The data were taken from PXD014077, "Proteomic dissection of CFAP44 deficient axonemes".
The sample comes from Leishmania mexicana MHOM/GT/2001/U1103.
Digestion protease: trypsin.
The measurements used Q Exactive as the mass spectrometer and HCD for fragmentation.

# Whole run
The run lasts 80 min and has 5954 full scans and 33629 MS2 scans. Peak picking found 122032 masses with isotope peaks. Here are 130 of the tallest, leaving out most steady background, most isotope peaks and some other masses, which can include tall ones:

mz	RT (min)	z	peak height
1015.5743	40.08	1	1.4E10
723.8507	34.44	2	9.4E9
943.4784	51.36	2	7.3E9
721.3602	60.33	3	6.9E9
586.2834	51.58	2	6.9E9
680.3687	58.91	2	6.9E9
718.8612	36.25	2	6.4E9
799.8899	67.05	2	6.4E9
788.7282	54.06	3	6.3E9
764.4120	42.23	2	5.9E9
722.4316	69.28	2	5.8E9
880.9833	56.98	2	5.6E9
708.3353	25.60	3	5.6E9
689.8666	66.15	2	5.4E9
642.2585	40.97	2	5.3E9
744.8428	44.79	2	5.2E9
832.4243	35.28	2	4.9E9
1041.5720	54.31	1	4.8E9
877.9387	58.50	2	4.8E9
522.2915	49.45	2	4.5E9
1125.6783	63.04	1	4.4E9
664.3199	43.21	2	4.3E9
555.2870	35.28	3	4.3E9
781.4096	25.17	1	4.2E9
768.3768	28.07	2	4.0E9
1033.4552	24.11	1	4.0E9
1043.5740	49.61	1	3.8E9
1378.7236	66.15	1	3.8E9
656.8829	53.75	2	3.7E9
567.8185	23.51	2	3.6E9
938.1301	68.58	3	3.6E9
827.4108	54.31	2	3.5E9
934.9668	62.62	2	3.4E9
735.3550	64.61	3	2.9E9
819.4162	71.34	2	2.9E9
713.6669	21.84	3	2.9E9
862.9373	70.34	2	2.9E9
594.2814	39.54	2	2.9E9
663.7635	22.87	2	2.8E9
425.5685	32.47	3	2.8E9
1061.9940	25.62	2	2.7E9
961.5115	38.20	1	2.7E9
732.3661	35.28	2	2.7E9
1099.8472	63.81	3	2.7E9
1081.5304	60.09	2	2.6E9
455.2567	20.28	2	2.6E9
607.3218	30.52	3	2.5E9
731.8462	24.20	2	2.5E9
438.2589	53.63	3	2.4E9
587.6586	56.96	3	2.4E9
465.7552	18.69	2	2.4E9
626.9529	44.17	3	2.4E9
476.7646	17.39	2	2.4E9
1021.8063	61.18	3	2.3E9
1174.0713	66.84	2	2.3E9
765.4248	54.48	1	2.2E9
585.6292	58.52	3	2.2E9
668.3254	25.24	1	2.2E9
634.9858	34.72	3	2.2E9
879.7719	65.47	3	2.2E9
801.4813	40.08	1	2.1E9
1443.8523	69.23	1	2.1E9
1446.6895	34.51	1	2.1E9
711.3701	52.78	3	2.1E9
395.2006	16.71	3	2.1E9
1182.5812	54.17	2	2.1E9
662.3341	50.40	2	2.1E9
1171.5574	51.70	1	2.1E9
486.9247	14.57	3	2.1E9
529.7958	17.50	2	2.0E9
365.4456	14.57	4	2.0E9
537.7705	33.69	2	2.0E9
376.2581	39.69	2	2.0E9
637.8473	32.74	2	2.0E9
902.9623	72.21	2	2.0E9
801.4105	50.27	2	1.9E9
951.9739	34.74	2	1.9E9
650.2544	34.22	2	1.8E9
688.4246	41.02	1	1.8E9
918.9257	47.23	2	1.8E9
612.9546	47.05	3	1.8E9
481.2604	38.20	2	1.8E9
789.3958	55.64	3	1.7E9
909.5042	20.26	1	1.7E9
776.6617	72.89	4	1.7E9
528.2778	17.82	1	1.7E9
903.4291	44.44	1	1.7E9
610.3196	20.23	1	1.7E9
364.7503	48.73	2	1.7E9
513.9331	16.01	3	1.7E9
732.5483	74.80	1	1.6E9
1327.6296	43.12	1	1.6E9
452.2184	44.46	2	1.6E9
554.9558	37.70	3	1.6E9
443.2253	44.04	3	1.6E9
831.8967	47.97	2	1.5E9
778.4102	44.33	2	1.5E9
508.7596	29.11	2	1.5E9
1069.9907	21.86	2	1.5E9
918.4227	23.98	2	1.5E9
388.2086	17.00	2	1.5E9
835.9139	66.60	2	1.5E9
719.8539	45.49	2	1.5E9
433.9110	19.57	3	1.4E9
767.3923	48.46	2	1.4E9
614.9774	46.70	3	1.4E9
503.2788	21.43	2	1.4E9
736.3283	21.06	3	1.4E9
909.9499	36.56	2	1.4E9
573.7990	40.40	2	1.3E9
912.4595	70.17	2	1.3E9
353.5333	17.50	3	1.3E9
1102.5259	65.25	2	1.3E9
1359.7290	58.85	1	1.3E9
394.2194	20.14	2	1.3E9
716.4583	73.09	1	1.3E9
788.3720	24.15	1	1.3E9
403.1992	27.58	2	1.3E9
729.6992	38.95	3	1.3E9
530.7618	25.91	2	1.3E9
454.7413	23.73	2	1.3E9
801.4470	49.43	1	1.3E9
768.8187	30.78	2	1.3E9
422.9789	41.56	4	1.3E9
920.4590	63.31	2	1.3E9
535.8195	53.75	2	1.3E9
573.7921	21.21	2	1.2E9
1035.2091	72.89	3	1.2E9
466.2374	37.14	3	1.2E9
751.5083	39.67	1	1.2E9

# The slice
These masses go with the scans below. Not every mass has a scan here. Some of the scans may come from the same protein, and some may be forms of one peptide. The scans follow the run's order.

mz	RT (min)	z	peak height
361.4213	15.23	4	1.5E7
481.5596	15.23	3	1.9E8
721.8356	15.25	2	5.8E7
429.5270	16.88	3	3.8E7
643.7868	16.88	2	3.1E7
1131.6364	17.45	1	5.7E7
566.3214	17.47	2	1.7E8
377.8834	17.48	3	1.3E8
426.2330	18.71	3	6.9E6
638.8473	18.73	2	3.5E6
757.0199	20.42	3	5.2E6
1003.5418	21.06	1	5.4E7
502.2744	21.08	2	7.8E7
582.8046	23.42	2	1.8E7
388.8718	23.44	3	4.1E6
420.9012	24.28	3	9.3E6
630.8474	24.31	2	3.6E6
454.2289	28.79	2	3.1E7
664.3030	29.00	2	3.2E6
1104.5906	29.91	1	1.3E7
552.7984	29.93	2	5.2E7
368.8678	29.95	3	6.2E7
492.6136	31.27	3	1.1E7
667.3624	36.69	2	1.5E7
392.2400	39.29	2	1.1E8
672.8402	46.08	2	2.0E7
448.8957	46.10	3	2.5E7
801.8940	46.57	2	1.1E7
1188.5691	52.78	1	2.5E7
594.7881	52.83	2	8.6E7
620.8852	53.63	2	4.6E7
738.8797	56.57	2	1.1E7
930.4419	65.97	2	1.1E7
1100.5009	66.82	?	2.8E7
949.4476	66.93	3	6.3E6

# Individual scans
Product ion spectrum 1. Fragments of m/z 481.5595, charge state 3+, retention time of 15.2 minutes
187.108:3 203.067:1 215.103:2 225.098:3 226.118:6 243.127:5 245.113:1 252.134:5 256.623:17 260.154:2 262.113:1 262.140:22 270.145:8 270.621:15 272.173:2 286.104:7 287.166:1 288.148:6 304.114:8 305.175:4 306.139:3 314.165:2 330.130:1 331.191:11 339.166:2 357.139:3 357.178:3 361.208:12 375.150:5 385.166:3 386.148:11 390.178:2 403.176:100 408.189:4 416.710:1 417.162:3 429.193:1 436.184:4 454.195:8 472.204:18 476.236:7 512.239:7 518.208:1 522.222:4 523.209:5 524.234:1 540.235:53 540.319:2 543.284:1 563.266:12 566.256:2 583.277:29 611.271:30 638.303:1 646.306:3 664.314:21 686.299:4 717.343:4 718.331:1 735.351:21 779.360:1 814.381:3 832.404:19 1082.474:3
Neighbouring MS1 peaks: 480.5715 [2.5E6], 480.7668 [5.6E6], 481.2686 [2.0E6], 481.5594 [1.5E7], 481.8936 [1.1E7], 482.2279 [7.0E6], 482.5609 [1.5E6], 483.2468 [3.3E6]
Assignments: y2 +DK (262.140) | y3 +V (361.208) | y4 +D (476.236) | y5 +S (563.266) | y6 +T (664.314) | y7 +A (735.351) | y8 +P (832.404) | y8++ (416.710) | b2 +RM (288.148) | b3 +D (403.176) | b4 +H (540.235) | b4++ (270.621) | b5 +A (611.271) | b5++ (306.139) | b7 +PA (779.360) | b10 +TSD (1082.474) | y2-NH3 (245.113) | y6-H2O (646.306) | y7-H2O (717.343) | y7-NH3 (718.331) | y8-NH3++ (408.189) | y10-NH3++ (512.239) | b3-H2O (385.166) | b3-NH3 (386.148) | b4-H2O (522.222) | b4-NH3 (523.209) | a2 (260.154) | a5 (583.277) | internal-DV-CO (187.108) | internal-SD (203.067) | internal-DV (215.103) | internal-PAT-H2O (252.134) | internal-PAT (270.145) | internal-TSD-H2O (286.104) | internal-TSD (304.114) | internal-DVD (330.130) | internal-PATS (357.178) | internal-ATSD (375.150) | internal-SDVD (417.162) | internal-PATSD (472.204)
Suggested sequence: RMDHAPATSDVDK (near certain)

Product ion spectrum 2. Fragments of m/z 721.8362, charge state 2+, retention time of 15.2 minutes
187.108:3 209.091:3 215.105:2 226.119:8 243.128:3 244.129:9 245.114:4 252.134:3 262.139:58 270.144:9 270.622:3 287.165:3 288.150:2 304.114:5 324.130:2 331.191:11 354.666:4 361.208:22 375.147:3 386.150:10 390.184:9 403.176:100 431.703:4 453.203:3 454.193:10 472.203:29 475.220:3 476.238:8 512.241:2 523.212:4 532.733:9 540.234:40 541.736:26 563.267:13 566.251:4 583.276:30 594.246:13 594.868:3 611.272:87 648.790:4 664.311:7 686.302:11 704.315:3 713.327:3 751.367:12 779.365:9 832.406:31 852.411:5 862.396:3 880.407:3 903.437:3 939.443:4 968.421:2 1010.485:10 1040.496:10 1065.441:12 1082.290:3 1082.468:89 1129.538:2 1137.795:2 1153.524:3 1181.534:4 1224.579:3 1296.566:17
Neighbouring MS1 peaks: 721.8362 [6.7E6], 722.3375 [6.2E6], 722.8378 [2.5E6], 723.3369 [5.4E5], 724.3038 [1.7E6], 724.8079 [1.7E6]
The same neutral mass as scan 1, at another charge and at about the same time. The peaks in common include that scan's b7, b10, y2, y3, y4, y5, y6 and y8.
Assignments: y2 +DK (262.139) | y3 +V (361.208) | y4 +D (476.238) | y5 +S (563.267) | y6 +T (664.311) | y8 +PA (832.406) | y9 +A (903.437) | y10 +H (1040.496) | b2 +RM (288.150) | b3 +D (403.176) | b4 +H (540.234) | b5 +A (611.272) | b6++ +P (354.666) | b7 +A (779.365) | b7++ (390.184) | b8 +T (880.407) | b10 +SD (1082.468) | b10++ (541.736) | b11 +V (1181.534) | b12 +D (1296.566) | b12++ (648.790) | y2-H2O (244.129) | y2-NH3 (245.114) | y10-NH3++ (512.241) | b3-NH3 (386.150) | b4-NH3 (523.212) | b5-NH3 (594.246) | b8-H2O (862.396) | b8-H2O++ (431.703) | b9-H2O++ (475.220) | b10-NH3 (1065.441) | b10-H2O++ (532.733) | a5 (583.276) | a7 (751.367) | a8 (852.411) | prec-NH3++ (713.327) | internal-DV-CO (187.108) | internal-DV (215.105) | internal-PAT-H2O (252.134) | internal-PAT (270.144) | internal-TSD (304.114) | internal-DHA (324.130) | internal-PATSD (472.203)
Suggested sequence: RMDHAPATSDVDK (near certain)

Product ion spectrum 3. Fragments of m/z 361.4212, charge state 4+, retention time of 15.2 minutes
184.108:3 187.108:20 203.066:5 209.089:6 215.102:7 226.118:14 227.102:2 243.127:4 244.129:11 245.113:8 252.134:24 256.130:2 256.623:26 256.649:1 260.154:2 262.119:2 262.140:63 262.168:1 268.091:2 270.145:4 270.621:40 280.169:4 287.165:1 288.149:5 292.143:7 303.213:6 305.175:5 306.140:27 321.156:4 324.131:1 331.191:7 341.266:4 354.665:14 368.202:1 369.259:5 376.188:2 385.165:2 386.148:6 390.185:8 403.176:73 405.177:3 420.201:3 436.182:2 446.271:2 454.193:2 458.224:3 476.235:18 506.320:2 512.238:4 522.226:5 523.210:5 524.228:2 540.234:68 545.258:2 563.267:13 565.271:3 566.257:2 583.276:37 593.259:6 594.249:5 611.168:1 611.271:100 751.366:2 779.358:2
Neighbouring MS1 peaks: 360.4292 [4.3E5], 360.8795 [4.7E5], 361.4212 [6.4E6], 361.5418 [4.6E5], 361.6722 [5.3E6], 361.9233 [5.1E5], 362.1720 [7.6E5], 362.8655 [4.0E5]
Same neutral mass as scan 1, in a different charge state and at about the same time. The peaks in common include scan 1's b4, b4++, b5, b5++, b7, y2, y4 and y5.
Assignments: y2 +DK (262.140) | y4 +DV (476.235) | y5 +S (563.267) | b2 +RM (288.149) | b3 +D (403.176) | b4 +H (540.234) | b4++ (270.621) | b5 +A (611.271) | b5++ (306.140) | b6++ +P (354.665) | b7 +A (779.358) | b7++ (390.185) | y2-H2O (244.129) | y2-NH3 (245.113) | y4-H2O (458.224) | y5-H2O (545.258) | y10-NH3++ (512.238) | b3-H2O (385.165) | b3-NH3 (386.148) | b4-H2O (522.226) | b4-NH3 (523.210) | b5-H2O (593.259) | b5-NH3 (594.249) | a2 (260.154) | a5 (583.276) | a7 (751.366) | internal-DV-CO (187.108) | internal-SD (203.066) | internal-DV (215.102) | internal-PAT-H2O (252.134) | internal-PAT (270.145) | internal-DHA (324.131)
Suggested sequence: RMDHAPATSDVDK (very likely)

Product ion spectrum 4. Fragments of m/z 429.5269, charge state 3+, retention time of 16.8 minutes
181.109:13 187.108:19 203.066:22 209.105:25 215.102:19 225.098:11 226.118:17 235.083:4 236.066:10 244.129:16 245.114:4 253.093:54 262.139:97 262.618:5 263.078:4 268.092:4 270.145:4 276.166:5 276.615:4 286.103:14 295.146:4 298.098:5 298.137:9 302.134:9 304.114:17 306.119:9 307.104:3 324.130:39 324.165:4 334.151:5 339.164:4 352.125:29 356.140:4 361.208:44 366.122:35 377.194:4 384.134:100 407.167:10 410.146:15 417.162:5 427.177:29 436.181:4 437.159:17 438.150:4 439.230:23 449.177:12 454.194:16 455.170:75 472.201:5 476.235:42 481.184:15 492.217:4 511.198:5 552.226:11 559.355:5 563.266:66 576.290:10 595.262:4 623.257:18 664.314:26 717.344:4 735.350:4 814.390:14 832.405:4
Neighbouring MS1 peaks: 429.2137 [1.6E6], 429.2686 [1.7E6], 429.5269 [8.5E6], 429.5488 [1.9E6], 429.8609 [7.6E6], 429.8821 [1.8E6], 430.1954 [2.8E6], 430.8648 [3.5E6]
Compared with scan 3, the neutral mass is about 156.10 Da lighter. Recurring here: that scan's y2, y4 and y5. Shifted by that mass, divided by the ion's charge: scan 3's b4 to 384.134 (b3 here), b5 to 455.170 (b4 here), b6++ to 276.615 (b5++ here), b7 to 623.257 (b6 here).
Assignments: y2 +DK (262.139) | y3 +V (361.208) | y3++ (181.109) | y4 +D (476.235) | y5 +S (563.266) | y6 +T (664.314) | y7 +A (735.350) | y8 +P (832.405) | b3 +MDH (384.134) | b4 +A (455.170) | b5 +P (552.226) | b5++ (276.615) | b6 +A (623.257) | y2-H2O (244.129) | y2-NH3 (245.114) | y7-H2O (717.344) | y8-H2O (814.390) | b3-H2O (366.122) | b4-H2O (437.159) | a3 (356.140) | a4 (427.177) | a6 (595.262) | internal-DV-CO (187.108) | internal-SD (203.066) | internal-HA (209.105) | internal-DV (215.102) | internal-DH-CO (225.098) | internal-DH (253.093) | internal-PAT (270.145) | internal-TSD-H2O (286.103) | internal-SDV (302.134) | internal-TSD (304.114) | internal-DHA (324.130) | internal-HAPA (377.194) | internal-SDVD (417.162) | internal-PATSD (472.201)
Suggested sequence: MDHAPATSDVDK (near certain)

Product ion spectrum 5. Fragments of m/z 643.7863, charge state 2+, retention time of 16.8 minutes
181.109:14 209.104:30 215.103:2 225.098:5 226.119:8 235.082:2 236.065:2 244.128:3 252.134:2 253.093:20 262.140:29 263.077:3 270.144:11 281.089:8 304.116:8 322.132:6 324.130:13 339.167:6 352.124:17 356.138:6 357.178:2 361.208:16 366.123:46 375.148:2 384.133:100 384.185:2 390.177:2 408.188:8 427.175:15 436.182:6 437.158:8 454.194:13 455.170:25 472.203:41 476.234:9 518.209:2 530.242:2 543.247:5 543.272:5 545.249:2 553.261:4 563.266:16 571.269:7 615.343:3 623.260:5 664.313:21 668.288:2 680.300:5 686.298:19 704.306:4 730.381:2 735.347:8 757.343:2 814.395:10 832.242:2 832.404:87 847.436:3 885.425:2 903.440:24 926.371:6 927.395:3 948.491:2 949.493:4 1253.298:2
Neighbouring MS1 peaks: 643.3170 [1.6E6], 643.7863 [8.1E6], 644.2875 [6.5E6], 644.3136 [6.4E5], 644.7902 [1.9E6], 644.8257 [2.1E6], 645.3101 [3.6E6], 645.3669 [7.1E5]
The same neutral mass as scan 4, in a different charge state and at about the same time. Shared peaks include that scan's b6, y2, y3, y4, y5, y6, y7 and y8.
Assignments: y2 +DK (262.140) | y3 +V (361.208) | y4 +D (476.234) | y5 +S (563.266) | y6 +T (664.313) | y7 +A (735.347) | y8 +P (832.404) | y9 +A (903.440) | b3 +MDH (384.133) | b4 +A (455.170) | b6 +PA (623.260) | b9 +TSD (926.371) | y2-H2O (244.128) | y8-H2O (814.395) | y8-NH3++ (408.188) | y9-H2O (885.425) | b3-H2O (366.123) | b4-H2O (437.158) | a3 (356.138) | a4 (427.175) | internal-HA-CO (181.109) | internal-HA (209.104) | internal-DV (215.103) | internal-DH-CO (225.098) | internal-PAT-H2O (252.134) | internal-DH (253.093) | internal-PAT (270.144) | internal-TSD (304.116) | internal-DHA (324.130) | internal-PATS (357.178) | internal-ATSD (375.148) | internal-PATSD (472.203) | internal-PATSDV (571.269)
Suggested sequence: MDHAPATSDVDK (near certain)

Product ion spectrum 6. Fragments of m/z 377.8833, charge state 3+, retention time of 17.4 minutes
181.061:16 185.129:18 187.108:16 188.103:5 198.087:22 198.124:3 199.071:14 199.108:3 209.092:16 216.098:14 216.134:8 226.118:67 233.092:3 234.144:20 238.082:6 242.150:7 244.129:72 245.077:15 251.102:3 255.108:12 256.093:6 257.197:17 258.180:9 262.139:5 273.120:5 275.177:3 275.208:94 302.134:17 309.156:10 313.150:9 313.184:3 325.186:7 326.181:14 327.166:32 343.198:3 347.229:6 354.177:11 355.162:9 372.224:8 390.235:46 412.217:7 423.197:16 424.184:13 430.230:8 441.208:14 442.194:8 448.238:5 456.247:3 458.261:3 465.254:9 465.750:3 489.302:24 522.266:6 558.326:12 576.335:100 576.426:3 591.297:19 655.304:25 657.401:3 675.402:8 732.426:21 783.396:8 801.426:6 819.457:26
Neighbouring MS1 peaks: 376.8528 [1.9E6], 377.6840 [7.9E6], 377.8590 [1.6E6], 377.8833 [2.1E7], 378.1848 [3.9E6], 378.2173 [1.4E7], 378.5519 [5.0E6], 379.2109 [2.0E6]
Assignments: y2 +KK (275.208) | y3 +D (390.235) | y4 +V (489.302) | y5 +S (576.335) | y6 +V (675.402) | y7 +G (732.426) | y8 +S (819.457) | b2 +AI (185.129) | b3 +Q (313.184) | y2-H2O (257.197) | y2-NH3 (258.180) | y3-H2O (372.224) | y3-NH3++ (187.108) | y5-H2O (558.326) | y9-H2O++ (465.254) | y9-NH3++ (465.750) | internal-SGV-H2O (226.118) | internal-SGV (244.129) | internal-QSG-H2O (255.108) | internal-QSG (273.120) | internal-SVD (302.134) | internal-VDK (343.198) | internal-SVDK (430.230)
Suggested sequence: AIQSGVSVDKK (near certain)

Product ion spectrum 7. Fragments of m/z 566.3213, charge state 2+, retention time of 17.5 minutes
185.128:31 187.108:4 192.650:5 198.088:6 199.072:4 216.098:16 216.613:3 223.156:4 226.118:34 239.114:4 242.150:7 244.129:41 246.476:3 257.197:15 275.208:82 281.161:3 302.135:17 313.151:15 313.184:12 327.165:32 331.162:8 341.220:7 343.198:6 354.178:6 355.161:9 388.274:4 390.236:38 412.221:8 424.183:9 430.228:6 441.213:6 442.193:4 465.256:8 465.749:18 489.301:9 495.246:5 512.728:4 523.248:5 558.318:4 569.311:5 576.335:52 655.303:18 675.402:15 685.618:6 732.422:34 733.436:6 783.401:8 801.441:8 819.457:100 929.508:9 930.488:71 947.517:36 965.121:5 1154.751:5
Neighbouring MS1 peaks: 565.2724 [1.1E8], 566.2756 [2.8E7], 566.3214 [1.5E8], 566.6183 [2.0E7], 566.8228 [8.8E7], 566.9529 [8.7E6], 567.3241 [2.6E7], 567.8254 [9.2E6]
Same neutral mass as scan 6, at another charge and at about the same time. The peaks in common include scan 6's b3, y2, y3, y4, y5, y6, y7 and y8.
Assignments: y2 +KK (275.208) | y3 +D (390.236) | y4 +V (489.301) | y5 +S (576.335) | y6 +V (675.402) | y7 +G (732.422) | y8 +S (819.457) | y9 +Q (947.517) | b2 +AI (185.128) | b3 +Q (313.184) | y2-H2O (257.197) | y5-H2O (558.318) | y8-H2O (801.441) | y9-H2O (929.508) | y9-NH3 (930.488) | y9-H2O++ (465.256) | y9-NH3++ (465.749) | internal-VS (187.108) | internal-QS-H2O (198.088) | internal-QS (216.098) | internal-IQ (242.150) | internal-DK (244.129) | internal-SVD (302.135) | internal-SGVS (331.162) | internal-VDK (343.198) | internal-SVDK (430.228)
Suggested sequence: AIQSGVSVDKK (near certain)

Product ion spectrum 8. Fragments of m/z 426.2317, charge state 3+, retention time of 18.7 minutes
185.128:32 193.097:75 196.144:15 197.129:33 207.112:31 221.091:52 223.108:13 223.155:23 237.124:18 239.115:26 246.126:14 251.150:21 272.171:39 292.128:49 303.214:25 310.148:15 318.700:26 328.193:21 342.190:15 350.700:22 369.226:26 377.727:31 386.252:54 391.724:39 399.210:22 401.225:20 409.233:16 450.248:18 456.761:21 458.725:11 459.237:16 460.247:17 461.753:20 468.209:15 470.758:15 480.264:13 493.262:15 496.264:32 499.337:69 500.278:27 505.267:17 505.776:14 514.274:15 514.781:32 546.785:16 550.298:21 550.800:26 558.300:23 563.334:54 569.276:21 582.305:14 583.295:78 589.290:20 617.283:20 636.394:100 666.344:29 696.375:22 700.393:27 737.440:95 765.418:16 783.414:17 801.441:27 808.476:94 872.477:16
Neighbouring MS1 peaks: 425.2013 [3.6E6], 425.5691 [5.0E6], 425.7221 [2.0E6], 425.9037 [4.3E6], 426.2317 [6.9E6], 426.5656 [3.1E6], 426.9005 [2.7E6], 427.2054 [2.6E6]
Assignments: y2 +KR (303.214) | y3 +M(ox) (450.248) | y4 +I (563.334) | y5 +H (700.393) | y5++ (350.700) | y6 +T (801.441) | y6++ (401.225) | y7 +A (872.477) | y9++ +GY (546.785) | y10++ +A (582.305) | b2 +IA (185.128) | y3-CH4SO (386.252) | y4-CH4SO (499.337) | y5-CH4SO (636.394) | y5-CH4SO++ (318.700) | y5-NH3++ (342.190) | y6-CH4SO (737.440) | y6-CH4SO++ (369.226) | y7-CH4SO (808.476) | y9-CH4SO++ (514.781)
Suggested sequence: IAGYATHIM(ox)KR (near certain)
Probably co-isolated: GSYANSLSSHPR/3 at m/z 425.87, with y2 (272.171) | y3 (409.233) | y4 (496.264) | y5 (583.295) | y6 (696.375) | y7 (783.414)

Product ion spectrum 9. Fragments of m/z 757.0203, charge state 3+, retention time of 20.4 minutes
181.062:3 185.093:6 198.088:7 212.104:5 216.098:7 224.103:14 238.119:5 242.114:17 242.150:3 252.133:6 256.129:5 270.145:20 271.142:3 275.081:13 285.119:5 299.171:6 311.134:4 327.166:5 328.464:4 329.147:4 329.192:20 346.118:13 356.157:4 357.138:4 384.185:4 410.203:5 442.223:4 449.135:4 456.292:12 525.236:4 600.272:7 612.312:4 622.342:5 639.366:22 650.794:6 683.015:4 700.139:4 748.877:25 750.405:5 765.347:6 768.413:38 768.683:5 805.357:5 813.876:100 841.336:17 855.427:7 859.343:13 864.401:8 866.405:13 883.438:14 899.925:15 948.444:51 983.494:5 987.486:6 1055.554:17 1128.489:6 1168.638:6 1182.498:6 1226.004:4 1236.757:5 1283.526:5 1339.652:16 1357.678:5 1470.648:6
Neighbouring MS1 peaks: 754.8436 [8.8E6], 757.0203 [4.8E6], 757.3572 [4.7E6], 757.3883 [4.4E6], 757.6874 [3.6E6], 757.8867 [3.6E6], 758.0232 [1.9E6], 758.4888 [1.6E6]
Assignments: y3 +GPR (329.192) | y6 +GPR (639.366) | y7 +E (768.413) | y8 +D (883.438) | y8++ (442.223) | y12++ (600.272) | y13++ +T (650.794) | y16++ +SAA (765.347) | y17++ +P (813.876) | y18++ +T (864.401) | y19++ +A (899.925) | y20++ +P (948.444) | y6-NH3 (622.342) | y7-H2O (750.405) | y8-NH3 (866.405) | y12-NH3 (1182.498) | y17-NH3++ (805.357) | b3-H2O (242.114) | b4-H2O (356.157) | b4-NH3 (357.138) | b6-NH3 (525.236) | internal-PS (185.093) | internal-TN-H2O (198.088) | internal-NP (212.104) | internal-TN (216.098) | internal-PSA-H2O (238.119) | internal-PAT-H2O (252.133) | internal-PSA (256.129) | internal-PAT (270.145) | internal-PSAA (327.166) | internal-TNPA (384.185)
Suggested sequence: ASTNPATPSAATGSGDDEGPRGPR (very likely)
Probably co-isolated: NC(cam)AINDQNKPAIR/2 at m/z 757.38, with b2 (275.081) | b3 (346.118) | y4 (456.292) | y9 (1055.554) | y10 (1168.638)

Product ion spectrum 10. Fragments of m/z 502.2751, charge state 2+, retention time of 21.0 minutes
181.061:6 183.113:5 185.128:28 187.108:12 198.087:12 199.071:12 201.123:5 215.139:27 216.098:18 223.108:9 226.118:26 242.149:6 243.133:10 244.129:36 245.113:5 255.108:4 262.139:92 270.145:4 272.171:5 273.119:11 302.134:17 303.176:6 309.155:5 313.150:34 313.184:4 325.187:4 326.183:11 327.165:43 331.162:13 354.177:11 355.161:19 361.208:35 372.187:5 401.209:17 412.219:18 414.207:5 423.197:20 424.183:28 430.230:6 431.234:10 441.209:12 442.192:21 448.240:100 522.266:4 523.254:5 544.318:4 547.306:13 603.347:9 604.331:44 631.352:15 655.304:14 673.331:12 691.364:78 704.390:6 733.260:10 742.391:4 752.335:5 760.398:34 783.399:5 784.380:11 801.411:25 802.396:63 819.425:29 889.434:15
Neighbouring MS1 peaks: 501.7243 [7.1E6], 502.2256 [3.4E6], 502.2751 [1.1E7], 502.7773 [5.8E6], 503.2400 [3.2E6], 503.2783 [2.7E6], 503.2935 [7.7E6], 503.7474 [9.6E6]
Relative to scan 7, this peptide measures about 128.09 Da lighter. The peaks in common include that scan's b2 and b3. Moved by the same mass: that scan's y3 to 262.139 (y2 here), y4 to 361.208 (y3 here), y5 to 448.240 (y4 here), y6 to 547.306 (y5 here), y7 to 604.331 (y6 here).
Assignments: y2 +DK (262.139) | y3 +V (361.208) | y4 +S (448.240) | y5 +V (547.306) | y6 +G (604.331) | y7 +S (691.364) | y8 +Q (819.425) | b2 +AI (185.128) | b3 +Q (313.184) | y2-H2O (244.129) | y2-NH3 (245.113) | y4-H2O (430.230) | y8-H2O (801.411) | y8-NH3 (802.396) | y8-H2O++ (401.209) | internal-VS (187.108) | internal-QS-H2O (198.087) | internal-QS (216.098) | internal-IQ (242.149) | internal-QSG-H2O (255.108) | internal-QSG (273.119) | internal-SVD (302.134) | internal-SGVS (331.162) | internal-QSGV (372.187)
Suggested sequence: AIQSGVSVDK (near certain)

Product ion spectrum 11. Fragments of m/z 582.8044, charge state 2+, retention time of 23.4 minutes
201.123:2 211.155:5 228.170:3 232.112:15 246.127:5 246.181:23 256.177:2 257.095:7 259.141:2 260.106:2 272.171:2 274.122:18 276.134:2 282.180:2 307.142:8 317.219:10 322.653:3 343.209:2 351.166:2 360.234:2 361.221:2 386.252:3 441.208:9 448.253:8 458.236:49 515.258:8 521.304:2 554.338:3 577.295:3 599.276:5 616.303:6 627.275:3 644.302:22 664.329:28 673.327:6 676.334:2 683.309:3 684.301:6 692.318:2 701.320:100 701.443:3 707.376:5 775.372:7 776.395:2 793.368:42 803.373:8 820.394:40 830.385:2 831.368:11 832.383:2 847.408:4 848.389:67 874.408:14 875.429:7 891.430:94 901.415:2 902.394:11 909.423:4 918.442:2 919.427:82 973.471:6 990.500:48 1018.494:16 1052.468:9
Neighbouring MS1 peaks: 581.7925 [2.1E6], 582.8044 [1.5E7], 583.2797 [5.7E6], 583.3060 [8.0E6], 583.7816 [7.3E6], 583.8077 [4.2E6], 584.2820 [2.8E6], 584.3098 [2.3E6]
Assignments: y2 +VK (246.181) | y3 +A (317.219) | y5 +GF (521.304) | y7 +GE (707.376) | y9 +SD (909.423) | b2 +RV (256.177) | b3 +S (343.209) | b4 +D (458.236) | b5 +G (515.258) | b6 +E (644.302) | b6++ (322.653) | b7 +G (701.320) | b7++ (351.166) | b8 +F (848.389) | b9 +A (919.427) | b10 +V (1018.494) | y2-H2O (228.170) | b4-NH3 (441.208) | b6-NH3 (627.275) | b7-H2O (683.309) | b7-NH3 (684.301) | b8-H2O (830.385) | b8-NH3 (831.368) | b9-H2O (901.415) | b9-NH3 (902.394) | a6 (616.303) | a7 (673.327) | a8 (820.394) | a9 (891.430) | a10 (990.500) | internal-GFA (276.134)
Suggested sequence: RVSDGEGFAVK (near certain)

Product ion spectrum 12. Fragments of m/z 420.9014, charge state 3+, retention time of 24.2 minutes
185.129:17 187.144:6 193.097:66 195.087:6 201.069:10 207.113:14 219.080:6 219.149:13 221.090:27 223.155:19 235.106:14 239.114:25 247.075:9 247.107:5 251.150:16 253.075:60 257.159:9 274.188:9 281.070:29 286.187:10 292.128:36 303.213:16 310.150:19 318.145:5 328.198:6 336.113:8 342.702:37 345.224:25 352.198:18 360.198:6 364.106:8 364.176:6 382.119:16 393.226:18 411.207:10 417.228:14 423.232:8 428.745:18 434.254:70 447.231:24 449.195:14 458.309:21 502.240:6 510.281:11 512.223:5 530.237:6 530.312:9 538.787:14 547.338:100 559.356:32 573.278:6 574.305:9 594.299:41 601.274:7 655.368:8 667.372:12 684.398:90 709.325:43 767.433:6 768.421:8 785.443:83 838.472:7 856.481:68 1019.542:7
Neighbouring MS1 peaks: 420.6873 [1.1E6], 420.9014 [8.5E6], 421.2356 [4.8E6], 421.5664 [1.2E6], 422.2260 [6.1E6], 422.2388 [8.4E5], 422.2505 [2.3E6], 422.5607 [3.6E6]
Against scan 8, the neutral mass is about 15.99 Da lighter. Recurring here: scan 8's b2 and y2. Shifted by that mass, divided by the ion's charge: scan 8's y3 to 434.254, y4 to 547.338, y5 to 684.398, y5++ to 342.702, y6 to 785.443.
Assignments: y2 +KR (303.213) | y3 +M (434.254) | y4 +I (547.338) | y5 +H (684.398) | y5++ (342.702) | y6 +T (785.443) | y6++ (393.226) | y7 +A (856.481) | y7++ (428.745) | y8 +Y (1019.542) | y8++ (510.281) | y9++ +G (538.787) | y10++ +A (574.305) | b2 +IA (185.129) | y2-NH3 (286.187) | y3-NH3 (417.228) | y4-NH3 (530.312) | y5-NH3 (667.372) | y6-H2O (767.433) | y6-NH3 (768.421) | y7-H2O (838.472) | internal-GY-CO (193.097) | internal-YA-CO (207.113) | internal-GY (221.090) | internal-HI-CO (223.155) | internal-YA (235.106) | internal-TH (239.114) | internal-HI (251.150) | internal-AGY (292.128) | internal-ATH (310.150) | internal-THI (352.198) | internal-ATHI (423.232)
Suggested sequence: IAGYATHIMKR (near certain)

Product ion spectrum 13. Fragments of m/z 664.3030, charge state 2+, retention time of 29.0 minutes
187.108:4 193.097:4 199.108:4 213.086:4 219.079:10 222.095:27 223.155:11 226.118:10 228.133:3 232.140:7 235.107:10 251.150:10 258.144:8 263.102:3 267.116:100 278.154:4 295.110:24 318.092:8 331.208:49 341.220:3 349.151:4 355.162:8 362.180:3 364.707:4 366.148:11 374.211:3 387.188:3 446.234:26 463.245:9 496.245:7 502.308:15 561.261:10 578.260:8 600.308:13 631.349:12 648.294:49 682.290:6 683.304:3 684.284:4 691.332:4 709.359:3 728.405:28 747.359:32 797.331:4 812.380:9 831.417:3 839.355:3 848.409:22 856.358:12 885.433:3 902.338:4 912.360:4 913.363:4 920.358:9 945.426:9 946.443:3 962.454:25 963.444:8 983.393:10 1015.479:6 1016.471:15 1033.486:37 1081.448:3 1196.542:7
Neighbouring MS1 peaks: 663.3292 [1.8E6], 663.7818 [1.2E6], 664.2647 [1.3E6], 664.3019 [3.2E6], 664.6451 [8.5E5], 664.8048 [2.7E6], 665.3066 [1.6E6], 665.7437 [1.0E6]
Assignments: y2 +GR (232.140) | y3 +V (331.208) | y4 +D (446.234) | y5 +D (561.261) | y6 +S (648.294) | y7 +V (747.359) | y8 +T (848.409) | y9 +N (962.454) | y10 +A (1033.486) | y11 +Y (1196.542) | b2 +MY (295.110) | b3 +A (366.148) | y9-NH3 (945.426) | y10-H2O (1015.479) | y10-NH3 (1016.471) | a2 (267.116) | internal-VS (187.108) | internal-YA (235.107) | internal-SDD (318.092) | internal-YAN (349.151)
Suggested sequence: MYANTVSDDVGR (near certain)

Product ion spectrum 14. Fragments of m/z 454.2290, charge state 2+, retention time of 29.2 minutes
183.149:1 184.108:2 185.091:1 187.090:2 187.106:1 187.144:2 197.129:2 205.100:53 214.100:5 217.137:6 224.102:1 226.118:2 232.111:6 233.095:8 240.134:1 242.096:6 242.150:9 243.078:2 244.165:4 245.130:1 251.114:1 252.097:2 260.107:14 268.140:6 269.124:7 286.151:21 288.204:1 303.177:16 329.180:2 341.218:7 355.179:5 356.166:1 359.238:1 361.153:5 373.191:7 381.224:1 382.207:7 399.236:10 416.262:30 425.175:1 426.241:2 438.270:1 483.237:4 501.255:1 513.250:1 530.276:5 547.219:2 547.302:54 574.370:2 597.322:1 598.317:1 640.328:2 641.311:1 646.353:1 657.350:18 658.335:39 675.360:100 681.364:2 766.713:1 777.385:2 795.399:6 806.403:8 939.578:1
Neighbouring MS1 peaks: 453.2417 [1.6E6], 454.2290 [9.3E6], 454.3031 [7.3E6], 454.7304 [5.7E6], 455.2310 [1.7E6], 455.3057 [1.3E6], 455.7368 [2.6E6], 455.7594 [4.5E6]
Assignments: y2 +QR (303.177) | y3 +L (416.262) | y4 +M (547.302) | y5 +Q (675.360) | y6 +M (806.403) | b2 +TM (233.095) | b3 +Q (361.153) | y2-NH3 (286.151) | y3-NH3 (399.236) | y4-NH3 (530.276) | y5-NH3 (658.335) | a2 (205.100) | internal-ML-CO (217.137) | internal-MQ-CO (232.111) | internal-LQ (242.150) | internal-ML (245.130) | internal-MQ (260.107) | internal-QML (373.191)
Suggested sequence: TMQMLQR (near certain)

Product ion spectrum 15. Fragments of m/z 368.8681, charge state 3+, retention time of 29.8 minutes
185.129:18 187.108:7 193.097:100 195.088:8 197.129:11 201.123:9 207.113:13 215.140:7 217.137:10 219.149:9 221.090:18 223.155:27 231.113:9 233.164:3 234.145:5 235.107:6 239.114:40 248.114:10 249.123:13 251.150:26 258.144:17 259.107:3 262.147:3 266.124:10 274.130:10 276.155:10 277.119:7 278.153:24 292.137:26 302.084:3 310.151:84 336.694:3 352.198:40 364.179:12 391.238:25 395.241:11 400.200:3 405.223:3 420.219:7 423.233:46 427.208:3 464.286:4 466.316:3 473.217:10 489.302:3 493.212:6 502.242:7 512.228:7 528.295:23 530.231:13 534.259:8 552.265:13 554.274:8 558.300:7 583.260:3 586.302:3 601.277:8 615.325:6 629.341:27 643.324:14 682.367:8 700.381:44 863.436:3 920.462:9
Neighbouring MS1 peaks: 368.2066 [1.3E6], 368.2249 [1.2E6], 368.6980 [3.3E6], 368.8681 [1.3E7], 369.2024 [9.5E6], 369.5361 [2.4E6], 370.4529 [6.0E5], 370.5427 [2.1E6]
Compared with scan 12, the neutral mass is about 156.10 Da lighter. Shared peaks include scan 12's b2. Moved by the same mass: scan 12's y3 to 278.153 (y2 here), y4 to 391.238 (y3 here), y5 to 528.295 (y4 here), y6 to 629.341 (y5 here), y7 to 700.381 (y6 here).
Assignments: y2 +MK (278.153) | y3 +I (391.238) | y4 +H (528.295) | y5 +T (629.341) | y6 +A (700.381) | y7 +Y (863.436) | y8 +G (920.462) | b2 +IA (185.129) | y6-H2O (682.367) | b8-H2O++ (405.223)
Suggested sequence: IAGYATHIMK (near certain)

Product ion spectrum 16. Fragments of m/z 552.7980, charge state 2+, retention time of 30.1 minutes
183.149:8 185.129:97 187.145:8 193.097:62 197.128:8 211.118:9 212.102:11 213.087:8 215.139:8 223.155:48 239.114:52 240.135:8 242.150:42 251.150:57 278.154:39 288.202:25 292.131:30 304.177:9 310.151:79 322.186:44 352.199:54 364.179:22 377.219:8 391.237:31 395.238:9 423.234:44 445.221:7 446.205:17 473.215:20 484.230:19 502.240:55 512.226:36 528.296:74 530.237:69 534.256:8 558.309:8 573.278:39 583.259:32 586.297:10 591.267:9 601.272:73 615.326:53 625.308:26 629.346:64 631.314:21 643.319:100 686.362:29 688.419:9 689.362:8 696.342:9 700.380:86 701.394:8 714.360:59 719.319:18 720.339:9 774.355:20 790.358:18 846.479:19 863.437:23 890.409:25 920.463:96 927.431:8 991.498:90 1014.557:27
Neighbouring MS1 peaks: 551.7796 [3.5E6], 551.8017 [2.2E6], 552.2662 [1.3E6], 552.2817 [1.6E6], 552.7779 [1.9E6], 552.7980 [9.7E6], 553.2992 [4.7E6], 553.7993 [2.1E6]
The same neutral mass as scan 15, in a different charge state and at about the same time. Shared peaks include scan 15's b2, y2, y3, y4, y5, y6, y7 and y8.
Assignments: y2 +MK (278.154) | y3 +I (391.237) | y4 +H (528.296) | y5 +T (629.346) | y6 +A (700.380) | y7 +Y (863.437) | y8 +G (920.463) | y9 +A (991.498) | b2 +IA (185.129) | b3 +G (242.150) | b7 (714.360) | b7-H2O (696.342) | a7 (686.362) | internal-AGY (292.131) | internal-ATH (310.151) | internal-THI (352.199) | internal-ATHI (423.234) | internal-YATH (473.215)
Suggested sequence: IAGYATHIMK (near certain)

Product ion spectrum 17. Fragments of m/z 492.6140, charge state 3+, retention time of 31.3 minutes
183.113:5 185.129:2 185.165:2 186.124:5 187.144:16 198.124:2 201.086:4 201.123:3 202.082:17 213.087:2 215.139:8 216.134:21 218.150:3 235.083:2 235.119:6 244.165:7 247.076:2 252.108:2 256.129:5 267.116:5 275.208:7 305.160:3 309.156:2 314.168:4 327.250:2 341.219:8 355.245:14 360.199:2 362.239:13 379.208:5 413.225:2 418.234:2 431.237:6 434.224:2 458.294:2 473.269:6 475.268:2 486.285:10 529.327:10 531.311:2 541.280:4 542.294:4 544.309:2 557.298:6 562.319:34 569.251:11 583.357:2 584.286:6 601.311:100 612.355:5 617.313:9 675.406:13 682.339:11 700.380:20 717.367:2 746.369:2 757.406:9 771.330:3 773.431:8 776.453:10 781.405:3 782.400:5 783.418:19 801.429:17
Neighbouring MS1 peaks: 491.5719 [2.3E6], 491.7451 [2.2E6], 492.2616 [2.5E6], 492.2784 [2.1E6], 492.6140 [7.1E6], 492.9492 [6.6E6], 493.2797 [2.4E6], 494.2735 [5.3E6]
Assignments: y2 +KK (275.208) | y3 +S (362.239) | y5 +AE (562.319) | y6 +I (675.406) | y7 +T (776.453) | b3 +RVV (355.245) | b4 +M (486.285) | b5 +D (601.311) | b6 +V (700.380) | b7 +T (801.429) | y4-H2O (473.269) | y5-H2O (544.309) | b5-NH3 (584.286) | b7-H2O (783.418) | a3 (327.250) | a4 (458.294) | a7 (773.431) | internal-VT-H2O (183.113) | internal-IA (185.129) | internal-TI-CO (187.144) | internal-SK-H2O (198.124) | internal-AE (201.086) | internal-VT (201.123) | internal-TI (215.139) | internal-SK (216.134) | internal-MD (247.076)
Suggested sequence: RVVMDVTIAESKK (near certain)
Probably co-isolated: HPPLSGQAAWAANR/3 at m/z 492.59, with b2 (235.119) | y3 (360.199) | y4 (431.237) | y5 (617.313) | b7 (717.367)

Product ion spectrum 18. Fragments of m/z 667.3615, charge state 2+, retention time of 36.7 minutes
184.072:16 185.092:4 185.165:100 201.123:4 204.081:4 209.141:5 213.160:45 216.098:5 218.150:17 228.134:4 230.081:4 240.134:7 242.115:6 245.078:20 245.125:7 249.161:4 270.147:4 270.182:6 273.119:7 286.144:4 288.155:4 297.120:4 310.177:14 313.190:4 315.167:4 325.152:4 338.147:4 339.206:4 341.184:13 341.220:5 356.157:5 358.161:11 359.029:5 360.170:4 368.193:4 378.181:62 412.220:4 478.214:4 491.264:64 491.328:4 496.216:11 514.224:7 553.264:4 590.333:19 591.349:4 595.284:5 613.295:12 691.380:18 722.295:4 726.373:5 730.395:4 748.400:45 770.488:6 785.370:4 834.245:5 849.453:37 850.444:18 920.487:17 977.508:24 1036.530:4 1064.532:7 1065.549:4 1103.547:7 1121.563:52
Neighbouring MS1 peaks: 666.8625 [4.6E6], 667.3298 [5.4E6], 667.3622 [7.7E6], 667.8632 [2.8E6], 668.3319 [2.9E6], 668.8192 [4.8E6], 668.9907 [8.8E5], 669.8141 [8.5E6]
Assignments: y2 +AK (218.150) | y3 +C(cam) (378.181) | y4 +L (491.264) | y5 +V (590.333) | y6 +T (691.380) | y7 +G (748.400) | y8 +T (849.453) | y9 +A (920.487) | y10 +G (977.508) | y11 +S (1064.532) | y12 +G (1121.563) | b2 +VL (213.160) | b3 +G (270.182) | y2-NH3 (201.123) | y3-H2O (360.170) | y7-H2O (730.395) | y12-H2O (1103.547) | b4-H2O (339.206) | b9-H2O (726.373) | a2 (185.165) | internal-SGA (216.098) | internal-GSGA (273.119) | internal-LGSG (315.167)
Suggested sequence: VLGSGATGTVLC(cam)AK (near certain)

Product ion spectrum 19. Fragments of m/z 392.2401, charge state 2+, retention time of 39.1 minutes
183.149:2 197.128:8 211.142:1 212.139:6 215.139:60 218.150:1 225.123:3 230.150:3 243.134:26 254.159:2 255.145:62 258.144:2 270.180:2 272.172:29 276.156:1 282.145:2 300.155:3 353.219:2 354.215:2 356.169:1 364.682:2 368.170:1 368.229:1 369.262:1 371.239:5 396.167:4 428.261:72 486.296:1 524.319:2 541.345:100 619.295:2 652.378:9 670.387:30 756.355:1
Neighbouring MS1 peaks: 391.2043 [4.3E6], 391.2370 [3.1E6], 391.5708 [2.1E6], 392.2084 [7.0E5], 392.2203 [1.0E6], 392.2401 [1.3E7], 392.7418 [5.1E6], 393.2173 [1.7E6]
Assignments: y2 +PR (272.172) | y3 +V (371.239) | y4 +G (428.261) | y5 +I (541.345) | y6 +E (670.387) | b2 +LE (243.134) | y2-H2O (254.159) | y2-NH3 (255.145) | y3-NH3 (354.215) | y5-NH3 (524.319) | y6-H2O (652.378) | b2-H2O (225.123) | a2 (215.139) | internal-VP (197.128) | internal-IGV (270.180) | internal-EIG-H2O (282.145) | internal-EIG (300.155)
Suggested sequence: LEIGVPR (near certain)

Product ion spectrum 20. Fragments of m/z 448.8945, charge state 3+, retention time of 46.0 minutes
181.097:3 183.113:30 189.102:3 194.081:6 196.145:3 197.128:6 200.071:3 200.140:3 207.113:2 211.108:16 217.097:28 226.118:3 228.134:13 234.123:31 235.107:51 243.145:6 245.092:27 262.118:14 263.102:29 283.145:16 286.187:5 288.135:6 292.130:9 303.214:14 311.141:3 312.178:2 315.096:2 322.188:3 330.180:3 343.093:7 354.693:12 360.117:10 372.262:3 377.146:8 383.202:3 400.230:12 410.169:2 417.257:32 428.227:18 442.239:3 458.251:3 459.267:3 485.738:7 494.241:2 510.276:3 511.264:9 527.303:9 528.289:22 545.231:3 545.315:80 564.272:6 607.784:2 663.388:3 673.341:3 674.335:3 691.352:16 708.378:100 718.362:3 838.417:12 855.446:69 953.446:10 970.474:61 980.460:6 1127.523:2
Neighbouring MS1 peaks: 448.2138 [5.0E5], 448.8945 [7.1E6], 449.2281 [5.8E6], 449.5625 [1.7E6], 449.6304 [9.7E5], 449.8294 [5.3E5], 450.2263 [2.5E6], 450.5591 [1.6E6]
Assignments: y2 +KR (303.214) | y3 +N (417.257) | y4 +Q (545.315) | y5 +Y (708.378) | y5++ (354.693) | y6 +F (855.446) | y6++ (428.227) | y7 +D (970.474) | y7++ (485.738) | b2 +LN (228.134) | y2-NH3 (286.187) | y3-NH3 (400.230) | y4-H2O (527.303) | y4-NH3 (528.289) | y5-NH3 (691.352) | y6-NH3 (838.417) | y7-NH3 (953.446) | y9-NH3++ (607.784) | b2-NH3 (211.108) | a2 (200.140) | internal-NF-CO (234.123) | internal-FD-CO (235.107) | internal-NK (243.145) | internal-NF (262.118) | internal-FD (263.102) | internal-FY-CO (283.145) | internal-YQ (292.130) | internal-FY (311.141) | internal-NFD (377.146) | internal-FDF (410.169)
Suggested sequence: LNFDFYQNKR (near certain)

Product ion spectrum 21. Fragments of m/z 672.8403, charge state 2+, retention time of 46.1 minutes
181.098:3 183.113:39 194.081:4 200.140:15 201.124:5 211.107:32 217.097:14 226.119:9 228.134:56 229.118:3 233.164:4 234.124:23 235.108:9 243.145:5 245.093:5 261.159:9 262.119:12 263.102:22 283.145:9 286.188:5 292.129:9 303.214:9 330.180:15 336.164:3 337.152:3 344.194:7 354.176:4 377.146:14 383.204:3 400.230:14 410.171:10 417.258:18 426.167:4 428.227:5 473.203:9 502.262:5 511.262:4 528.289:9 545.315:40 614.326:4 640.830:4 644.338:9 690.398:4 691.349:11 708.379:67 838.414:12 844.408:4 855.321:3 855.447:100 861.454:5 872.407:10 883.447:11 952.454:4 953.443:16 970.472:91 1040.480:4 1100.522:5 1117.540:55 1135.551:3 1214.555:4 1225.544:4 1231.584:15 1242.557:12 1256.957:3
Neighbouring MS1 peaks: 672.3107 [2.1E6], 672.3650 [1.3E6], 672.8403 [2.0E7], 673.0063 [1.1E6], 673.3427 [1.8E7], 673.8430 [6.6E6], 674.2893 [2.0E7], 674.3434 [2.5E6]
Same neutral mass as scan 20, in a different charge state and at about the same time. Recurring here: that scan's b2, y2, y3, y4, y5, y6, y6++ and y7.
Assignments: y2 +KR (303.214) | y3 +N (417.258) | y4 +Q (545.315) | y5 +Y (708.379) | y6 +F (855.447) | y6++ (428.227) | y7 +D (970.472) | y8 +F (1117.540) | y9 +N (1231.584) | b2 +LN (228.134) | y2-NH3 (286.188) | y3-NH3 (400.230) | y4-NH3 (528.289) | y5-NH3 (691.349) | y6-NH3 (838.414) | y7-H2O (952.454) | y7-NH3 (953.443) | y8-NH3 (1100.522) | y9-NH3 (1214.555) | b2-NH3 (211.107) | b4-NH3 (473.203) | a2 (200.140) | internal-NF-CO (234.124) | internal-FD-CO (235.108) | internal-NK (243.145) | internal-NF (262.119) | internal-FD (263.102) | internal-YQ (292.129) | internal-NFD (377.146) | internal-FDF (410.171) | internal-DFY (426.167)
Suggested sequence: LNFDFYQNKR (near certain)

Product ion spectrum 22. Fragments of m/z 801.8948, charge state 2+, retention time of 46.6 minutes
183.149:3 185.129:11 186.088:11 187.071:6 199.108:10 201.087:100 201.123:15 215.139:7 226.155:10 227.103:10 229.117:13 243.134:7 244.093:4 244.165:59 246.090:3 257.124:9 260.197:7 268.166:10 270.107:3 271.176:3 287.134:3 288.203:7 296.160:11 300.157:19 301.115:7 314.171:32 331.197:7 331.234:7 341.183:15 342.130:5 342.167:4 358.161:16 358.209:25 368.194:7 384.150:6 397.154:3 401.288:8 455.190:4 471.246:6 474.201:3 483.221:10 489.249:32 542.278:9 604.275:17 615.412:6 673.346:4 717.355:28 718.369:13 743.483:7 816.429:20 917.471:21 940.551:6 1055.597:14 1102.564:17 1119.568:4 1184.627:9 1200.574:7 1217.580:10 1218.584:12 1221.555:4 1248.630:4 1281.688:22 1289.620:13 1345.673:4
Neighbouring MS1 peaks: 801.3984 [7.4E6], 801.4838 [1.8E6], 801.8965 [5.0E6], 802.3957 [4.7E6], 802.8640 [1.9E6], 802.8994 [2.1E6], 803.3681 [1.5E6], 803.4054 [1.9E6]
Assignments: y2 +PK (244.165) | y3 +N (358.209) | y4 +M (489.249) | y5 +D (604.275) | y6 +L (717.355) | y7 +V (816.429) | y8 +T (917.471) | y10 +GQ (1102.564) | y11 +D (1217.580) | b2 +AE (201.087) | b3 +L (314.171) | y2-H2O (226.155) | y3-NH3 (341.183) | b3-H2O (296.160) | internal-LA (185.129) | internal-GQ (186.088) | internal-AD (187.071) | internal-TV (201.123) | internal-EL-CO (215.139) | internal-LD (229.117) | internal-EL (243.134) | internal-ADG (244.093) | internal-MN (246.090) | internal-GQT (287.134) | internal-LAD (300.157) | internal-DGQ (301.115) | internal-LDMN (474.201) | y11 iso1 (1218.584)
Suggested sequence: AELADGQTVLDMNPK at M+1 (near certain)

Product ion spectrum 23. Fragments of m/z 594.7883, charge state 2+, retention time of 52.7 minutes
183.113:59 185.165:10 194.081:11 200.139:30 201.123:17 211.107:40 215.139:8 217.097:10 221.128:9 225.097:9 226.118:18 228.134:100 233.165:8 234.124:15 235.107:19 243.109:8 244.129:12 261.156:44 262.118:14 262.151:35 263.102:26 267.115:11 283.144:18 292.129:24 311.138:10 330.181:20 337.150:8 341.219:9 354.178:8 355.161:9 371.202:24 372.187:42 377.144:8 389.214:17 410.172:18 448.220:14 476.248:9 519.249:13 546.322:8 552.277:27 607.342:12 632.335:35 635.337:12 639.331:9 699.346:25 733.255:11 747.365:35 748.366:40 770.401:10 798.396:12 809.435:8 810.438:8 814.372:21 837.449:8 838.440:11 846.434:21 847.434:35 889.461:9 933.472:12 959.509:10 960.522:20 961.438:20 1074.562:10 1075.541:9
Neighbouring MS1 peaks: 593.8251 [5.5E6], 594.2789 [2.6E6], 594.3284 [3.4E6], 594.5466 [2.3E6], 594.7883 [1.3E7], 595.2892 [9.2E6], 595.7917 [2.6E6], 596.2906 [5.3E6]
Compared with scan 20, the neutral mass is about 156.10 Da lighter. The peaks in common include that scan's b2. Shifted by that mass: scan 20's y3 to 261.156 (y2 here), y4 to 389.214 (y3 here), y5 to 552.277 (y4 here), y6 to 699.346 (y5 here), y7 to 814.372 (y6 here).
Assignments: y2 +NK (261.156) | y3 +Q (389.214) | y4 +Y (552.277) | y5 +F (699.346) | y6 +D (814.372) | y7 +F (961.438) | b2 +LN (228.134) | y2-NH3 (244.129) | y3-H2O (371.202) | y3-NH3 (372.187) | b2-NH3 (211.107) | a2 (200.139) | internal-NFD (377.144) | internal-FDF (410.172)
Suggested sequence: LNFDFYQNK (near certain)
Probably co-isolated: INLVDLAGSER/2 at m/z 593.83, with b3 (341.219) | y5 (519.249) | y6 (632.335) | y7 (747.365) | y8 (846.434) | y9 (959.509)

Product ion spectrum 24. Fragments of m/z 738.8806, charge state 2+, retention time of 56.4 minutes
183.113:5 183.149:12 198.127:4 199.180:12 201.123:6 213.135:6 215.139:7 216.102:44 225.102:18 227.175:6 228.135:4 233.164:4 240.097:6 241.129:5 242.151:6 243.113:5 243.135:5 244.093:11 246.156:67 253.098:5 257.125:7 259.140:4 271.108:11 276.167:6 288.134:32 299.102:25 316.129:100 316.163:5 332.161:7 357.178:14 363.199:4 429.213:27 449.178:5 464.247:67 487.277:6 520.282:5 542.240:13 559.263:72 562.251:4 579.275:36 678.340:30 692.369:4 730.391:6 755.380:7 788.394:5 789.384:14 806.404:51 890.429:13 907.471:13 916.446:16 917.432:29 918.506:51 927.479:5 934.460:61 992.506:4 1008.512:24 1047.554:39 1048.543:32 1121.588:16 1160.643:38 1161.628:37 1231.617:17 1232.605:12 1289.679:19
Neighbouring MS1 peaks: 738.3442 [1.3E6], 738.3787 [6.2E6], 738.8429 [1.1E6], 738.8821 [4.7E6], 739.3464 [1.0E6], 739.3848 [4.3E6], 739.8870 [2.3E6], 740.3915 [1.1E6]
Assignments: y2 +TR (276.167) | y3 +S (363.199) | y4 +T (464.247) | y5 +D (579.275) | y6 +V (678.340) | y7 +Q (806.404) | y8 +Q (934.460) | y9 +L (1047.554) | y10 +L (1160.643) | y11 +E (1289.679) | b2 +WE (316.129) | b3 +L (429.213) | y2-NH3 (259.140) | y5-NH3 (562.251) | y7-H2O (788.394) | y7-NH3 (789.384) | y8-H2O (916.446) | y8-NH3 (917.432) | a2 (288.134) | internal-LL-CO (199.180) | internal-EL-CO (215.139) | internal-LL (227.175) | internal-QV (228.135) | internal-LQ (242.151) | internal-EL (243.135) | internal-QQ (257.125)
Suggested sequence: WELLQQVDTSTR at M+1 (very likely)

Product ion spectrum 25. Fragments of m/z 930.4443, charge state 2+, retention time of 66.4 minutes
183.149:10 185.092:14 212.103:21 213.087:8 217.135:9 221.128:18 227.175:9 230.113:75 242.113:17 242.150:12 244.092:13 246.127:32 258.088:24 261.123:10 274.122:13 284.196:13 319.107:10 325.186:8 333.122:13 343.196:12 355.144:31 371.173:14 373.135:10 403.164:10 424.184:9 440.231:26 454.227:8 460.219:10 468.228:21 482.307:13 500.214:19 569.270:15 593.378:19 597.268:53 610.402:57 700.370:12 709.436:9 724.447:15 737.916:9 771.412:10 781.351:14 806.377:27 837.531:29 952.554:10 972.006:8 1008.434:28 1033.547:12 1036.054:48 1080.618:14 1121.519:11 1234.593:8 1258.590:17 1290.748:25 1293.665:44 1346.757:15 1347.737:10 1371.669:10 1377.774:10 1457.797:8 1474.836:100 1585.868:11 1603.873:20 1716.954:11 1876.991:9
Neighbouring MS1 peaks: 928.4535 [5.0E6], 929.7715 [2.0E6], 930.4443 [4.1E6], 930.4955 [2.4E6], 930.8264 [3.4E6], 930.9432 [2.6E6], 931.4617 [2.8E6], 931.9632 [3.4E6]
Assignments: y5 (700.370) | y6 +A (771.412) | y8 +YV (1033.547) | y10 +PY (1293.665) | y13++ +C(cam)GT (806.377) | a2 (221.128)
Suggested sequence: TFC(cam)GTPYYVAPEIWR (very likely)

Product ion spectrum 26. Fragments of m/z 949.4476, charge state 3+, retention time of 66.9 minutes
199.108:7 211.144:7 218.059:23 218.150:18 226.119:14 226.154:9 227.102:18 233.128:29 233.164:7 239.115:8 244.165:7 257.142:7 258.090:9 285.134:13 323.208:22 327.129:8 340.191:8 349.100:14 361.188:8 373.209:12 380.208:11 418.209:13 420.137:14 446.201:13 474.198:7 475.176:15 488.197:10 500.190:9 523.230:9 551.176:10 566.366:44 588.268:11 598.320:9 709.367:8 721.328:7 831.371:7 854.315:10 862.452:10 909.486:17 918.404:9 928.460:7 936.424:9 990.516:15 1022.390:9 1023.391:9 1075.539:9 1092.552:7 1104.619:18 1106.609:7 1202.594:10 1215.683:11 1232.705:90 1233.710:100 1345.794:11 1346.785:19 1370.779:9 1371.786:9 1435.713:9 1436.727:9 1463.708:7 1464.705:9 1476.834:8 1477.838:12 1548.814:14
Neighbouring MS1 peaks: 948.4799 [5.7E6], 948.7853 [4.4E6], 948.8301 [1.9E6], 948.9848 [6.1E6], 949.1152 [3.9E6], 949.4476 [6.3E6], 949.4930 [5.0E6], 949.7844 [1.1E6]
Assignments: no assignments
Suggested sequence: unassigned

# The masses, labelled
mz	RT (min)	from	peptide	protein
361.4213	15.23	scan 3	RMDHAPATSDVDK	Putative 40S ribosomal protein S17 (E9B078)
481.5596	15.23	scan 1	RMDHAPATSDVDK	Putative 40S ribosomal protein S17 (E9B078)
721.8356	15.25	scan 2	RMDHAPATSDVDK	Putative 40S ribosomal protein S17 (E9B078)
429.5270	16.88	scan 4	MDHAPATSDVDK	Putative 40S ribosomal protein S17 (E9B078)
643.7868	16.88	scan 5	MDHAPATSDVDK	Putative 40S ribosomal protein S17 (E9B078)
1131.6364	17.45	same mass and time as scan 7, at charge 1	AIQSGVSVDKK	Putative 40S ribosomal protein S17 (E9B078)
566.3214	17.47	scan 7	AIQSGVSVDKK	Putative 40S ribosomal protein S17 (E9B078)
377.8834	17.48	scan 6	AIQSGVSVDKK	Putative 40S ribosomal protein S17 (E9B078)
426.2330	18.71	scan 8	IAGYATHIM(ox)KR	Putative 40S ribosomal protein S17 (E9B078)
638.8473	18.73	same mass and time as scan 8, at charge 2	IAGYATHIM(ox)KR	Putative 40S ribosomal protein S17 (E9B078)
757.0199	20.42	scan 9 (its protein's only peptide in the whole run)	ASTNPATPSAATGSGDDEGPRGPR	non-specific serine/threonine protein kinase (E9AUZ4) (rests on one peptide)
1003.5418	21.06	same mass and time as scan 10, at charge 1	AIQSGVSVDK	Putative 40S ribosomal protein S17 (E9B078)
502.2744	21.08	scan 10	AIQSGVSVDK	Putative 40S ribosomal protein S17 (E9B078)
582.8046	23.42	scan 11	RVSDGEGFAVK	non-specific serine/threonine protein kinase (E9ASS2)
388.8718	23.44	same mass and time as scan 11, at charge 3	RVSDGEGFAVK	non-specific serine/threonine protein kinase (E9ASS2)
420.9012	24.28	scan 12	IAGYATHIMKR	Putative 40S ribosomal protein S17 (E9B078)
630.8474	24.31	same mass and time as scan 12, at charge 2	IAGYATHIMKR	Putative 40S ribosomal protein S17 (E9B078)
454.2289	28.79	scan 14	TMQMLQR	Putative 40S ribosomal protein S17 (E9B078)
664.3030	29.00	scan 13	MYANTVSDDVGR	non-specific serine/threonine protein kinase (E9ASS2)
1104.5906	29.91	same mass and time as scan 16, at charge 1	IAGYATHIMK	Putative 40S ribosomal protein S17 (E9B078)
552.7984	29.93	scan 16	IAGYATHIMK	Putative 40S ribosomal protein S17 (E9B078)
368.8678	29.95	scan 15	IAGYATHIMK	Putative 40S ribosomal protein S17 (E9B078)
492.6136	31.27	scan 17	RVVMDVTIAESKK	Putative 40S ribosomal protein S17 (E9B078)
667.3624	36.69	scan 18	VLGSGATGTVLC(cam)AK	non-specific serine/threonine protein kinase (E9ASS2)
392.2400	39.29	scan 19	LEIGVPR	Putative 40S ribosomal protein S17 (E9B078)
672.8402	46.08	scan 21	LNFDFYQNKR	Putative 40S ribosomal protein S17 (E9B078)
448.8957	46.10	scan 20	LNFDFYQNKR	Putative 40S ribosomal protein S17 (E9B078)
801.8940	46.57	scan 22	AELADGQTVLDMNPK at M+1	non-specific serine/threonine protein kinase (E9ASS2)
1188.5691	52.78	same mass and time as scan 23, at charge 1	LNFDFYQNK	Putative 40S ribosomal protein S17 (E9B078)
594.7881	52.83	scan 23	LNFDFYQNK	Putative 40S ribosomal protein S17 (E9B078)
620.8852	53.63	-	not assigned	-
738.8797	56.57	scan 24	WELLQQVDTSTR at M+1	KRT1 of Homo sapiens (or a close relative), a contaminant
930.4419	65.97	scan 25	TFC(cam)GTPYYVAPEIWR	non-specific serine/threonine protein kinase (E9ASS2)
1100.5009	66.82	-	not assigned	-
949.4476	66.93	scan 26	not assigned	-

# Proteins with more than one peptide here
- Scans 1, 2, 3, 4, 5, 6, 7, 8, 10, 12, 14, 15, 16, 17, 19, 20, 21 and 23: 11 peptides of Putative 40S ribosomal protein S17 (LMXM_28_2555, E9B078). These scans cover residues 24-45, 50-60 and 81-118 of its 143 residues.
- Scans 11, 13, 18, 22 and 25: 5 peptides of non-specific serine/threonine protein kinase (LMXM_36_1520, E9ASS2). These scans cover residues 41-65, 194-220 and 402-416 of its 509 residues.